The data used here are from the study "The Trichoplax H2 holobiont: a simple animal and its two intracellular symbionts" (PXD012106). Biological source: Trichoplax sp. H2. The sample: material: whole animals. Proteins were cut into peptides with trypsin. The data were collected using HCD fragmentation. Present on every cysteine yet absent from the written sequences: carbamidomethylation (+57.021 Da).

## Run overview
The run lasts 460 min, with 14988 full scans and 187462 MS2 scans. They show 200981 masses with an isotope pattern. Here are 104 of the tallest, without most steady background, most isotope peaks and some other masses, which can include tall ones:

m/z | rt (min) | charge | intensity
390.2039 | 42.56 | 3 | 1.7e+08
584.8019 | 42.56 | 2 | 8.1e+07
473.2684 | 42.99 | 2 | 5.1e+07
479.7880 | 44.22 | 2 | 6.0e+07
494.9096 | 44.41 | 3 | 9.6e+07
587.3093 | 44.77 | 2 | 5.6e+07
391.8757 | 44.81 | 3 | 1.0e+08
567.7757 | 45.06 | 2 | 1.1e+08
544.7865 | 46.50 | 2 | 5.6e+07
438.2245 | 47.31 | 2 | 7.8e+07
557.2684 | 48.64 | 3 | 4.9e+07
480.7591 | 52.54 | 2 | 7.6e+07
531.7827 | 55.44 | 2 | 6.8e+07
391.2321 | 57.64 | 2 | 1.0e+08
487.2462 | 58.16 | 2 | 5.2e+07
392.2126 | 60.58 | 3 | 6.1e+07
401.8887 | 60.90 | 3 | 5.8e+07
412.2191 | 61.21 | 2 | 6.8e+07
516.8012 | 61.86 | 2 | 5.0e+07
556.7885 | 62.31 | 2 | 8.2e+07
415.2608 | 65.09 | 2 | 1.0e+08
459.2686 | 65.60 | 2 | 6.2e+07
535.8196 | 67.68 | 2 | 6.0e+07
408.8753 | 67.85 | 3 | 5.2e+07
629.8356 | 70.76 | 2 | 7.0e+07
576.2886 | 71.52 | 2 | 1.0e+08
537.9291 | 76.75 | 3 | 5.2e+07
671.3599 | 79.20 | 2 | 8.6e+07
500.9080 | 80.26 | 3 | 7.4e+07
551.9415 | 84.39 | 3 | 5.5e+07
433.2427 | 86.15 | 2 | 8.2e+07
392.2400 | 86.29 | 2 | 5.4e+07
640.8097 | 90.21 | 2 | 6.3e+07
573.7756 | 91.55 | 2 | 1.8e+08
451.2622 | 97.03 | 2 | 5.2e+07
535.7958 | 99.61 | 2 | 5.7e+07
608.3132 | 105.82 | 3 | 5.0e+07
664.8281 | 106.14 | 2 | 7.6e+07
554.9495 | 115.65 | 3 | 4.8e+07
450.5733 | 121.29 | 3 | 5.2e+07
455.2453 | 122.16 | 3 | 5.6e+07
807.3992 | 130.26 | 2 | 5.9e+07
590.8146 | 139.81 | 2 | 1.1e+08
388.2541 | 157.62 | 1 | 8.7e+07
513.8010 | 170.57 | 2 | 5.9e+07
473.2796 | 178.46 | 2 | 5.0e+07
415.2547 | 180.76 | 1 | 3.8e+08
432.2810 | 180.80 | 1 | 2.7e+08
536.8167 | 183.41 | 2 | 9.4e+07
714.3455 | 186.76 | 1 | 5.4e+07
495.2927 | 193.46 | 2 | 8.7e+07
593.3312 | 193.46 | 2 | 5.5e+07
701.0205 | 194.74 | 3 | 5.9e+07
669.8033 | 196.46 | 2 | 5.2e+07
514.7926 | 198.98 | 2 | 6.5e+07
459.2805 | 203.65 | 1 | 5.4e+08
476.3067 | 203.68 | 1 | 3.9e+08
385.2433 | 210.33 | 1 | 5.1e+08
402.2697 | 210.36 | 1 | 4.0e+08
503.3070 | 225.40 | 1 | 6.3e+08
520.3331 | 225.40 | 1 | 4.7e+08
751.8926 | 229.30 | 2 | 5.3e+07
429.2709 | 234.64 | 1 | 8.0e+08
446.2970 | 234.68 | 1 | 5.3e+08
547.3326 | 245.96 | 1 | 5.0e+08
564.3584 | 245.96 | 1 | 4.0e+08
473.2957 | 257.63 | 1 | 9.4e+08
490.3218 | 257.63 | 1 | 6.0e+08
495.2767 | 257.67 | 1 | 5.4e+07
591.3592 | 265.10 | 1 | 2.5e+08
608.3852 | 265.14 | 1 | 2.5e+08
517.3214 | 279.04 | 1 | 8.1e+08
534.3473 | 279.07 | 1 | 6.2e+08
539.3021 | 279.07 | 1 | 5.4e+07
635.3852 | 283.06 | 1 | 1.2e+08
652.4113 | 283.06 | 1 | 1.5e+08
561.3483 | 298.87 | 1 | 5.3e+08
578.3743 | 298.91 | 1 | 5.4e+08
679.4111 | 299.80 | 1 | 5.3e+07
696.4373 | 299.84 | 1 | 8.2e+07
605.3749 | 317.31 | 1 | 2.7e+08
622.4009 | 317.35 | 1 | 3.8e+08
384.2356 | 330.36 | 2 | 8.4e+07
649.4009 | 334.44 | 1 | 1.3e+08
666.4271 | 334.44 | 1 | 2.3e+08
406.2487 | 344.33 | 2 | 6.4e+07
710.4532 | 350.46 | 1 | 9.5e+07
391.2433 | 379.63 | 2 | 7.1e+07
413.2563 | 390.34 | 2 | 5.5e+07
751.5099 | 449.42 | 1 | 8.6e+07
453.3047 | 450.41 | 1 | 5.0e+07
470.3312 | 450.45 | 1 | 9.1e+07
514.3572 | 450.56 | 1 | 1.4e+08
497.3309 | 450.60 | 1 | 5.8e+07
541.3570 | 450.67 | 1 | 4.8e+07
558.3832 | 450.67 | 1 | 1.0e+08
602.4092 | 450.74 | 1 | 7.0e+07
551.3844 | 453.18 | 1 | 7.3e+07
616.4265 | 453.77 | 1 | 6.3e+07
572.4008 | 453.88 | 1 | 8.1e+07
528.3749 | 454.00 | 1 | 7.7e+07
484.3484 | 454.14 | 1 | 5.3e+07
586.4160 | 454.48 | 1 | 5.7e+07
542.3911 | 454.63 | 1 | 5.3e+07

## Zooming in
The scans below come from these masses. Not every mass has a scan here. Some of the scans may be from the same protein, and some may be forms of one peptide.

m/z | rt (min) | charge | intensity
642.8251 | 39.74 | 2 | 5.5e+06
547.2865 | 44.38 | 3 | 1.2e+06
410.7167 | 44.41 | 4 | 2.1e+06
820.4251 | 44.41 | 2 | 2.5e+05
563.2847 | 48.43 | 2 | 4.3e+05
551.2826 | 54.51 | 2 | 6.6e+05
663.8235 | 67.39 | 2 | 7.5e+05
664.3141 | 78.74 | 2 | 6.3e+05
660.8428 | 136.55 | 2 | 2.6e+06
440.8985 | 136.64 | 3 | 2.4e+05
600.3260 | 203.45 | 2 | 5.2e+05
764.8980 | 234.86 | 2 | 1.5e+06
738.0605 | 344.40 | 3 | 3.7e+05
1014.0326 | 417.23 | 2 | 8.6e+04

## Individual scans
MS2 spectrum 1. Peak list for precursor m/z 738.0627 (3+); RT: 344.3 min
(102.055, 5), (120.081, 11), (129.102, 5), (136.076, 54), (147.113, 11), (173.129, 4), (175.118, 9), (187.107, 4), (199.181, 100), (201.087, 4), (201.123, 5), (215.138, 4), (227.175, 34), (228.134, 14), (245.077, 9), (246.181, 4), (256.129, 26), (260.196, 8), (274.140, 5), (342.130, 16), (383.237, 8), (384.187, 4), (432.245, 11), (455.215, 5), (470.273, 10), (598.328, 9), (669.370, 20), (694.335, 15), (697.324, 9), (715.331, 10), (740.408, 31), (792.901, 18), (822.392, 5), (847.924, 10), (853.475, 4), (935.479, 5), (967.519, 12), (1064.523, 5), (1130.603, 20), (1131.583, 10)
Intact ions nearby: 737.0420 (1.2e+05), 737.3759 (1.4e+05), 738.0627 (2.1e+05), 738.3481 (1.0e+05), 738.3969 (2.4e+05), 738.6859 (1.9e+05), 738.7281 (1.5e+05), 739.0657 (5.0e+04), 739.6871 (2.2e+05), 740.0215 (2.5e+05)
Peak labels:
* 199.181 = a2
* 136.076 = Imm-Y
* 227.175 = b2
* 740.408 = y7
* 256.129 = internal SSV-H2O
* 669.370 = y6
* 1130.603 = y10
* 792.901 = y14++
* 342.130 = internal PDE
* 228.134 = internal VQ
* 967.519 = y9
* 147.113 = y1
* 847.924 = y15-H2O++
* 470.273 = y4
* 598.328 = y5
* 245.077 = internal DE
* 383.237 = y3
* 274.140 = internal SSV
* 455.215 = internal PDEI
* 102.055 = Imm-E
* 201.123 = internal IS
* 129.102 = y1-H2O
* 853.475 = y8
* 187.107 = internal SV
* 173.129 = internal IS-CO
* 246.181 = y2
Suggested sequence: IISSVQPDEIYNLAAQSHVK, probability 90%

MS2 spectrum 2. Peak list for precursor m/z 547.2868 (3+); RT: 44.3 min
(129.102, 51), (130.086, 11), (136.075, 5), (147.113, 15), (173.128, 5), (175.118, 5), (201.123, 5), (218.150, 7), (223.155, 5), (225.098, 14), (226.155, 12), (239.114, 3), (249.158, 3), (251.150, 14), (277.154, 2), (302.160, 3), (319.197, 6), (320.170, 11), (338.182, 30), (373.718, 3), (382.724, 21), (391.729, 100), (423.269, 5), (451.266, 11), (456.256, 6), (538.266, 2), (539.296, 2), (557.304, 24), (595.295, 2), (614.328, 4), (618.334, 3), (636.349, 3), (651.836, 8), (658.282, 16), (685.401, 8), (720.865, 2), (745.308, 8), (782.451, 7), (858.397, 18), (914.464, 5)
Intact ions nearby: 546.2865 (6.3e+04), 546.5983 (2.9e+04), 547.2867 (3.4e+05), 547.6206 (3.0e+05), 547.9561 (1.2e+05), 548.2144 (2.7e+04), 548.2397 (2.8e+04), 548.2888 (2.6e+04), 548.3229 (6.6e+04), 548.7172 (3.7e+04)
Peak labels:
* 391.729 = y7++
* 129.102 = y1-H2O
* 338.182 = b3
* 557.304 = y5
* 382.724 = y7-H2O++
* 858.397 = b7
* 147.113 = y1
* 225.098 = internal SH
* 251.150 = internal HL
* 226.155 = internal PK
* 451.266 = b4
* 130.086 = y1-NH3
* 320.170 = b3-H2O
* 685.401 = y6
* 651.836 = y11++
* 218.150 = y2
* 782.451 = y7
* 319.197 = y3
* 456.256 = y4
* 201.123 = b2
* 223.155 = internal HL-CO
* 136.075 = Imm-Y
* 423.269 = a4
* 173.128 = a2
* 614.328 = b5
* 249.158 = internal LY-CO
* 636.349 = internal PKTHTA
* 239.114 = internal TH
* 595.295 = y10++
* 277.154 = internal LY
* 539.296 = y5-H2O
Suggested sequence: ISHLYEDPKTHTAK, probability 99%

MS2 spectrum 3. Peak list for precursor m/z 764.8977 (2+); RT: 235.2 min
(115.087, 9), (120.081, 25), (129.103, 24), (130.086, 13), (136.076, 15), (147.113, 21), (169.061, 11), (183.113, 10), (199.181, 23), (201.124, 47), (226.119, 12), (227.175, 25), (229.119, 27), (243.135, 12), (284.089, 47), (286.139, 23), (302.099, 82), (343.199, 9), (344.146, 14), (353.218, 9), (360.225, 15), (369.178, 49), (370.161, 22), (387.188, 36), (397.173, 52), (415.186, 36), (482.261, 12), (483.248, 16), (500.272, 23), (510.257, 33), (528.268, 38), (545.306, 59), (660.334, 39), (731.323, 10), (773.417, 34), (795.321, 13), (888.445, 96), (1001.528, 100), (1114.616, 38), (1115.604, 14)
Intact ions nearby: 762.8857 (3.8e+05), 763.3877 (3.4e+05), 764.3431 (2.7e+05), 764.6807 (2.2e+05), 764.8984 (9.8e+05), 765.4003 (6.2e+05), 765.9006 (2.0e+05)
Peak labels:
* 1001.528 = y9
* 888.445 = y8
* 302.099 = b3
* 545.306 = y5
* 397.173 = b4-H2O
* 284.089 = b3-H2O
* 201.124 = internal DL-CO
* 660.334 = y6
* 1114.616 = y10
* 528.268 = b5
* 387.188 = a4
* 415.186 = b4
* 773.417 = y7
* 510.257 = b5-H2O
* 229.119 = internal DL
* 227.175 = internal LL
* 129.103 = y1-H2O
* 500.272 = a5
* 286.139 = internal GDL
* 199.181 = internal LL-CO
* 147.113 = y1
* 360.225 = y3
* 344.146 = internal DID
* 130.086 = y1-NH3
* 169.061 = b2-H2O
* 343.199 = y3-NH3
Suggested sequence: EGDLLLDIDGQNVK, probability 99%

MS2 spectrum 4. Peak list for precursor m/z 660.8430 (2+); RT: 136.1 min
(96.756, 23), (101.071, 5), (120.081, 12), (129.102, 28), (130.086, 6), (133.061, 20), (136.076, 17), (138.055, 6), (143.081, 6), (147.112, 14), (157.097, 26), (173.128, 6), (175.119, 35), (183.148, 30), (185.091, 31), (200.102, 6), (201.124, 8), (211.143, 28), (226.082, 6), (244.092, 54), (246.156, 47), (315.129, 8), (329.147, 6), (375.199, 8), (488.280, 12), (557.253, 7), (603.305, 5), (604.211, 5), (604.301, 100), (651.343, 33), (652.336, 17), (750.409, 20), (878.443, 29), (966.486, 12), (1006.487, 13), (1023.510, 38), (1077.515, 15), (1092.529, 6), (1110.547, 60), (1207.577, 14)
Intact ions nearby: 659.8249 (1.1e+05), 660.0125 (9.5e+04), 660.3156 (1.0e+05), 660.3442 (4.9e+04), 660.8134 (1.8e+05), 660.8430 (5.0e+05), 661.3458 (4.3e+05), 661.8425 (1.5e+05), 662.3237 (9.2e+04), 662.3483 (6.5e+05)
Peak labels:
* 604.301 = y11++
* 1110.547 = y10
* 246.156 = y2
* 1023.510 = y9
* 175.119 = y1
* 651.343 = y5
* 185.091 = internal PS
* 183.148 = a2
* 211.143 = b2
* 157.097 = internal PS-CO
* 750.409 = y6
* 136.076 = Imm-Y
* 652.336 = precursor-NH3++
* 1207.577 = y11
* 1006.487 = y9-NH3
* 488.280 = y4
* 966.486 = y8
* 375.199 = y3
* 557.253 = internal PSGSEV
* 329.147 = internal PSGS
* 1092.529 = y10-H2O
Suggested sequence: IPSGSEVYIEAR, probability 99%

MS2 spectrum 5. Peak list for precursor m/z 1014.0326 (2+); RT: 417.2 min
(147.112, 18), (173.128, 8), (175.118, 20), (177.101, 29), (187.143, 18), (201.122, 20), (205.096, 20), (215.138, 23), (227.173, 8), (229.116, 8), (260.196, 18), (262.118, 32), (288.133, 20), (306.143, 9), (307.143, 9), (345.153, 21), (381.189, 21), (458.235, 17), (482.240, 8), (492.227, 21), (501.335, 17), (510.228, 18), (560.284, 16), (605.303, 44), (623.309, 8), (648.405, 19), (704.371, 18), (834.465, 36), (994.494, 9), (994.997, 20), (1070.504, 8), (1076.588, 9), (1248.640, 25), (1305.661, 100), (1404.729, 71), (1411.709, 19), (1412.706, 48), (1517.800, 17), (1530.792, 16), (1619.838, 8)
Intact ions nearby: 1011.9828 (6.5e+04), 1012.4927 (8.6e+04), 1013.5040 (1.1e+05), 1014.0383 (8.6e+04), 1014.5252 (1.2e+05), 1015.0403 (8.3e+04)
Peak labels:
* 1305.661 = y12
* 1404.729 = y13
* 605.303 = b6-H2O
* 834.465 = y7
* 262.118 = b3
* 177.101 = a2
* 1248.640 = y11
* 215.138 = internal TI
* 492.227 = b5-H2O
* 205.096 = b2
* 288.133 = internal GFT-H2O
* 648.405 = y5
* 147.112 = y1
* 187.143 = internal TI-CO
* 260.196 = y2
* 510.228 = b5
* 704.371 = b7-H2O
* 501.335 = y4
* 1517.800 = y14
* 306.143 = internal GFT
* 1076.588 = y9
* 482.240 = a5
* 623.309 = b6
Suggested sequence: GFGFTIVGGDELGEFLQIK, probability 99%

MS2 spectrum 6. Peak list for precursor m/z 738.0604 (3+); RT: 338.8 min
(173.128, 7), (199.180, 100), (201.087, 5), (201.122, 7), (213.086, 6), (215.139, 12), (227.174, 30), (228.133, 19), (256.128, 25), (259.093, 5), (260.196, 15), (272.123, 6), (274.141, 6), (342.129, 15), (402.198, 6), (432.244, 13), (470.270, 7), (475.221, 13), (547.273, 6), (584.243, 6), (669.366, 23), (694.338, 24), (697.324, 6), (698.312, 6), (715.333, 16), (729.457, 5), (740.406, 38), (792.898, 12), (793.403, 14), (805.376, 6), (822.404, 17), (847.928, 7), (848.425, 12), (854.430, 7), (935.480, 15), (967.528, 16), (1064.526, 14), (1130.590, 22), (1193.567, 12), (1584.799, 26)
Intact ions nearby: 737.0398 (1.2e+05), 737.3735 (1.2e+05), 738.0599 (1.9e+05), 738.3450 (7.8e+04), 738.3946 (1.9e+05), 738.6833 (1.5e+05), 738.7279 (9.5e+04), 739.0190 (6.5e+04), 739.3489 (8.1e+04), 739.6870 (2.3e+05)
Same precursor as scan 1, but 6 min earlier. The peaks in common include scan 1's b2, y4, y6, y7, y9, y10 and y14++.
Peak labels:
* 199.180 = a2
* 740.406 = y7
* 227.174 = b2
* 1584.799 = y14
* 256.128 = internal SSV-H2O
* 669.366 = y6
* 1130.590 = y10
* 228.133 = internal VQ
* 967.528 = y9
* 342.129 = internal PDE
* 793.403 = y14++ isotope
* 848.425 = y15-NH3++
* 792.898 = y14++
* 470.270 = y4
* 201.122 = internal IS
* 847.928 = y15-H2O++
* 173.128 = internal IS-CO
* 213.086 = internal PD
* 402.198 = internal SSVQ
* 274.141 = internal SSV
Suggested sequence: IISSVQPDEIYNLAAQSHVK, probability 90%

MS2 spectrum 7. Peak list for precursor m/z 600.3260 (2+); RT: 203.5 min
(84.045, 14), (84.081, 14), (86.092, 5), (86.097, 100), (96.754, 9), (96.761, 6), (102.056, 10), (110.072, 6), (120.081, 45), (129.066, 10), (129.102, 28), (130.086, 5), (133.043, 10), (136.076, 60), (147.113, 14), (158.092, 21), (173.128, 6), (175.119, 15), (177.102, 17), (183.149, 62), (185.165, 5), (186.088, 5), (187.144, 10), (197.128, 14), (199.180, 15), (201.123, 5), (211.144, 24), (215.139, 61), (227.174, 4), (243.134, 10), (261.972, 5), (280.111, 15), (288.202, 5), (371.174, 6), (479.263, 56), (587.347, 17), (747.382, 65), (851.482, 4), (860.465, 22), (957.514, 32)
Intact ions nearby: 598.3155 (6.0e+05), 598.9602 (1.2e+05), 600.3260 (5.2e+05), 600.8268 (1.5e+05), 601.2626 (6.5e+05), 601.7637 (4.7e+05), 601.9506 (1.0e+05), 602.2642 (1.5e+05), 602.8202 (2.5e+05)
Peak labels:
* 86.097 = Imm-L/I
* 747.382 = y6
* 183.149 = internal IP-CO
* 215.139 = a2
* 479.263 = y8++
* 957.514 = y8
* 211.144 = internal IP
* 860.465 = y7
* 158.092 = y1-NH3
* 587.347 = y5
* 175.119 = y1
* 199.180 = internal II-CO
* 84.045 = Imm-E-H2O
* 133.043 = Imm-C(cam)
* 243.134 = b2
* 102.056 = a1
* 371.174 = internal PLC
* 288.202 = y2
* 227.174 = internal II
Suggested sequence: EIPLCGEIIR, probability 99%

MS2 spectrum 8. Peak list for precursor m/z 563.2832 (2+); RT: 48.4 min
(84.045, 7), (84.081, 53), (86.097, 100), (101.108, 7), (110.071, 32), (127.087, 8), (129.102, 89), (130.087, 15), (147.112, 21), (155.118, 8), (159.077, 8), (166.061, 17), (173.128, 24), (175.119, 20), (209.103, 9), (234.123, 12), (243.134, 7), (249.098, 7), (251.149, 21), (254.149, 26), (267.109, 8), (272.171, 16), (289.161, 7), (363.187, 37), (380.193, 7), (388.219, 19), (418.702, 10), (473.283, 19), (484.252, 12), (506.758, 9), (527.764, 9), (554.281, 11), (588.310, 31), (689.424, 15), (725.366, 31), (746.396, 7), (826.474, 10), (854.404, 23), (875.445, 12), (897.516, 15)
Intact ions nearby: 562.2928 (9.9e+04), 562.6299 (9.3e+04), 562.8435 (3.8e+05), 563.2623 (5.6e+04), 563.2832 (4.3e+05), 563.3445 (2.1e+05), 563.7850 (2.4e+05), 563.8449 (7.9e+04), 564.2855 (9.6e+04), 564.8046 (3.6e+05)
Peak labels:
* 86.097 = Imm-L/I
* 363.187 = y6++
* 110.071 = Imm-H
* 588.310 = y5
* 725.366 = y6
* 254.149 = b3-H2O
* 854.404 = y7
* 175.119 = y1
* 473.283 = y4
* 484.252 = y8++
* 554.281 = precursor-H2O++
* 418.702 = y7-H2O++
* 527.764 = y9++
* 267.109 = internal EH
* 159.077 = b2
* 289.161 = y2
* 380.193 = internal IEH
* 249.098 = internal EH-H2O
* 243.134 = internal IE
* 84.045 = Imm-E-H2O
Suggested sequence: ASIEHDAINR, probability 90%

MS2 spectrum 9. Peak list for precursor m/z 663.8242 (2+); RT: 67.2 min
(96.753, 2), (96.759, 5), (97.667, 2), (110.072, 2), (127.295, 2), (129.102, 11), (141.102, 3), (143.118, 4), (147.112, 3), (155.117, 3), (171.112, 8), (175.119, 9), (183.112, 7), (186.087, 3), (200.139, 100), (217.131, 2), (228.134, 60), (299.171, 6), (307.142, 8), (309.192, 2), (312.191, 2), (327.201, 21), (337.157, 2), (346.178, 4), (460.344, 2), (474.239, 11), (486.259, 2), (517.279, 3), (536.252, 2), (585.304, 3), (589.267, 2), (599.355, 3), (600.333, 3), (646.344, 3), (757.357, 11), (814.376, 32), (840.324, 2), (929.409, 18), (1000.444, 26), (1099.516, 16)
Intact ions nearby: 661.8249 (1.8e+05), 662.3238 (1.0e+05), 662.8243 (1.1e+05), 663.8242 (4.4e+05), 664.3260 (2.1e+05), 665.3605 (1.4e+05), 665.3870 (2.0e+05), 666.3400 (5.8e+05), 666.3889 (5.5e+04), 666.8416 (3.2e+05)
Peak labels:
* 200.139 = a2
* 228.134 = b2
* 814.376 = y8
* 1000.444 = y10
* 327.201 = b3
* 929.409 = y9
* 1099.516 = y11
* 474.239 = y4
* 757.357 = y7
* 175.119 = y1
* 171.112 = internal VA
* 143.118 = internal VA-CO
* 346.178 = y3
* 589.267 = y5
* 309.192 = b3-H2O
Suggested sequence: NIVADGPADQNGR, probability 99%

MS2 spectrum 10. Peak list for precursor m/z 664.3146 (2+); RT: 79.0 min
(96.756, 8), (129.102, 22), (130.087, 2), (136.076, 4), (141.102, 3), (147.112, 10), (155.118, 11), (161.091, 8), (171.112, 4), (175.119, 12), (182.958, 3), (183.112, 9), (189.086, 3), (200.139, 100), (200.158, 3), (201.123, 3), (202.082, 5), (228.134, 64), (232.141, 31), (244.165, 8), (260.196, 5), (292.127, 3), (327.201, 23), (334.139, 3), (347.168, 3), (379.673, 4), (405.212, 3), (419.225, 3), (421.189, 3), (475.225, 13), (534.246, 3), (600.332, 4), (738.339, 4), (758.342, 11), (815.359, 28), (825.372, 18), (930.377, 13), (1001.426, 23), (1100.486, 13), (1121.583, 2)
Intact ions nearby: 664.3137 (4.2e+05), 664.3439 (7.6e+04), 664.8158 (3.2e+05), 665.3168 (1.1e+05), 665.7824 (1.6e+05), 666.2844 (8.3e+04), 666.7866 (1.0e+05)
Against scan 9, this peptide measures about 0.98 Da heavier. Shared peaks include scan 9's b2, b3 and y1. Moved by the same mass: that scan's y3 to 347.168, y4 to 475.225, y7 to 758.342, y8 to 815.359, y9 to 930.377.
Peak labels:
* 200.139 = a2
* 228.134 = b2
* 232.141 = y2
* 815.359 = y8
* 1001.426 = y10
* 327.201 = b3
* 475.225 = y4
* 1100.486 = y11
* 930.377 = y9
* 175.119 = y1
* 758.342 = y7
* 171.112 = internal VA
* 379.673 = y7++
* 347.168 = y3
Suggested sequence: NIVADGPADQN(+0.98)GR, probability 99%

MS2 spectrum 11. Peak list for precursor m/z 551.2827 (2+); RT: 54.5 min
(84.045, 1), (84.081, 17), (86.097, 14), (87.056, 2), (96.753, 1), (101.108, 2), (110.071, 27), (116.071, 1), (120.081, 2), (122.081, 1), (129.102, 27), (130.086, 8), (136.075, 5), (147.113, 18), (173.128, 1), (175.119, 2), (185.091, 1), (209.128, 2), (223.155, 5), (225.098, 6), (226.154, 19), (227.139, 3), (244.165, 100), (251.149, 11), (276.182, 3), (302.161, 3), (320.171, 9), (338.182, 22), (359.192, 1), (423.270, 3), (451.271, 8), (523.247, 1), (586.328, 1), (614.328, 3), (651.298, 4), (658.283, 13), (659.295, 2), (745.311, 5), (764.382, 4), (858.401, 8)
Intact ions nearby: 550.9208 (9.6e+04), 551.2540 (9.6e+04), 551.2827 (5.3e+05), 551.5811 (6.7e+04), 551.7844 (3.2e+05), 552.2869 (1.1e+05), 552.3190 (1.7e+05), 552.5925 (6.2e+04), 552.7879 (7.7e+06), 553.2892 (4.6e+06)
Compared with scan 2, the neutral mass is about 538.29 Da lighter. Shared peaks include that scan's b3, b4, b5, b7 and y1. Moved by the same mass: scan 2's y7 to 244.165 (y2 here).
Peak labels:
* 244.165 = y2
* 129.102 = y1-H2O
* 110.071 = Imm-H
* 338.182 = b3
* 226.154 = y2-H2O
* 147.113 = y1
* 84.081 = Imm-K-NH3
* 86.097 = Imm-L/I
* 251.149 = internal HL
* 320.171 = b3-H2O
* 130.086 = y1-NH3
* 858.401 = b7
* 451.271 = b4
* 225.098 = internal SH
* 136.075 = Imm-Y
* 223.155 = internal HL-CO
* 651.298 = y5
* 764.382 = y6
* 423.270 = a4
* 614.328 = b5
* 227.139 = y2-NH3
* 101.108 = Imm-K
* 84.045 = Imm-E-H2O
* 173.128 = a2
* 359.192 = y3
Suggested sequence: ISHLYEDPK, probability 99%

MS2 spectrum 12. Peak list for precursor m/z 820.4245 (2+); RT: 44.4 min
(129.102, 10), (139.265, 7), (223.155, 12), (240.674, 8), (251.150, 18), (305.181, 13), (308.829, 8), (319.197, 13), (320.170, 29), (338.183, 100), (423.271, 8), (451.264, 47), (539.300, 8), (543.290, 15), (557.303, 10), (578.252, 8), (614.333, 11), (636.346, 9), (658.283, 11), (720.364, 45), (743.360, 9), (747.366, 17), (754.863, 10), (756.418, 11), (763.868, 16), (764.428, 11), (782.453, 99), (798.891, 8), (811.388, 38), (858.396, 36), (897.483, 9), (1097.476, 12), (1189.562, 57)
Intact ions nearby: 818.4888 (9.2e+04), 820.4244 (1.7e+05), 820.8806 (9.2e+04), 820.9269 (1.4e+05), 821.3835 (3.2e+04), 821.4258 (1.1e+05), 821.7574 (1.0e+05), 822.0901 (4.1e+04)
Same neutral mass as scan 2, in a different charge state and at about the same time. Recurring here: that scan's b3, b4, b5, b7, y3, y5 and y7.
Peak labels:
* 338.183 = b3
* 782.453 = y7
* 1189.562 = y10
* 451.264 = b4
* 720.364 = y12++
* 858.396 = b7
* 320.170 = b3-H2O
* 251.150 = internal HL
* 747.366 = b13++
* 319.197 = y3
* 223.155 = internal HL-CO
* 614.333 = b5
* 764.428 = y7-H2O
* 557.303 = y5
* 129.102 = y1-H2O
* 636.346 = internal PKTHTA
* 897.483 = y8
* 743.360 = b6
* 539.300 = y5-H2O
* 423.271 = a4
Suggested sequence: ISHLYEDPKTHTAK, probability 99%

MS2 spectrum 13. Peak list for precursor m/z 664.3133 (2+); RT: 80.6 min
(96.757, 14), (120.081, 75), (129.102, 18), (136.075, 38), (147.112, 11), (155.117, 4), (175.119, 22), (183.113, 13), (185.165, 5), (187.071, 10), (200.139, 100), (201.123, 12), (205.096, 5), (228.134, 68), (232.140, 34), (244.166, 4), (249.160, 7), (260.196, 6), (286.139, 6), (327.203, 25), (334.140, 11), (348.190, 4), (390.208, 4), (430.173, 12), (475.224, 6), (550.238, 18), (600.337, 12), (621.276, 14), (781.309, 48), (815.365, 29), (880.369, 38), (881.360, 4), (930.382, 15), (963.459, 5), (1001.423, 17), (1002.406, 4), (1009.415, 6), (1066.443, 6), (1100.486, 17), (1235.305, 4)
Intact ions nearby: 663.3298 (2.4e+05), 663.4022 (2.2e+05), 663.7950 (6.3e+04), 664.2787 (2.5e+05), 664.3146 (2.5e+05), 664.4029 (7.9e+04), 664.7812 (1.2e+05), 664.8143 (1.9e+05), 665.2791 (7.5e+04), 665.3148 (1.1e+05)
The same precursor as scan 10, but 2 min later. Recurring here: that scan's b3, y1, y2, y4, y8, y9, y10 and y11.
Peak labels:
* 200.139 = a2
* 228.134 = b2
* 232.140 = y2
* 815.365 = y8
* 327.203 = b3
* 175.119 = y1
* 1001.423 = y10
* 1100.486 = y11
* 930.382 = y9
* 187.071 = internal AD
* 286.139 = internal VAD
* 475.224 = y4
* 963.459 = b10-H2O
Suggested sequence: NIVADGPADQN(+0.98)GR, probability 95%

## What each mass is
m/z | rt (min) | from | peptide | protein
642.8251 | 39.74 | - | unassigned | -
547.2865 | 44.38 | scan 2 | ISHLYEDPKTHTAK | GDP-mannose 4,6 dehydratase (B3S7D6)
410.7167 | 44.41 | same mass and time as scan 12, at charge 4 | ISHLYEDPKTHTAK | GDP-mannose 4,6 dehydratase (B3S7D6)
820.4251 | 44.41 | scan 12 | ISHLYEDPKTHTAK | GDP-mannose 4,6 dehydratase (B3S7D6)
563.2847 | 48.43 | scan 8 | ASIEHDAINR | Uncharacterized protein (B3RUE9)
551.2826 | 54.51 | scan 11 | ISHLYEDPK | GDP-mannose 4,6 dehydratase (B3S7D6)
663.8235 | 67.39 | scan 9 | NIVADGPADQNGR | Uncharacterized protein (B3RUE9)
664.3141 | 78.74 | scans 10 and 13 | NIVADGPADQN(+0.98)GR | Uncharacterized protein (B3RUE9)
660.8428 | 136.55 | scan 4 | IPSGSEVYIEAR | Uncharacterized protein (B3RUE9)
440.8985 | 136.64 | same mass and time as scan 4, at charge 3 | IPSGSEVYIEAR | Uncharacterized protein (B3RUE9)
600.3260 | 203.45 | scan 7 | EIPLCGEIIR | Uncharacterized protein (B3RUE9)
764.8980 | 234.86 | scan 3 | EGDLLLDIDGQNVK | Uncharacterized protein (B3RUE9)
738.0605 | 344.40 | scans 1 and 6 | IISSVQPDEIYNLAAQSHVK | GDP-mannose 4,6 dehydratase (B3S7D6)
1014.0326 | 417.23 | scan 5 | GFGFTIVGGDELGEFLQIK | Uncharacterized protein (B3RUE9)

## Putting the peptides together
- Scans 1, 2, 6, 11 and 12: 3 peptides of GDP-mannose 4,6 dehydratase (TRIADDRAFT_50808, B3S7D6, Trichoplax adhaerens). These scans cover residues 52-65 and 83-102 of its 359 residues.
- Scans 3, 4, 5, 7, 8, 9, 10 and 13: 6 peptides of Uncharacterized protein (TRIADDRAFT_24598, B3RUE9, Trichoplax adhaerens). These scans cover residues 348-357, 366-397, 427-438, 475-484 and 551-564 of its 597 residues.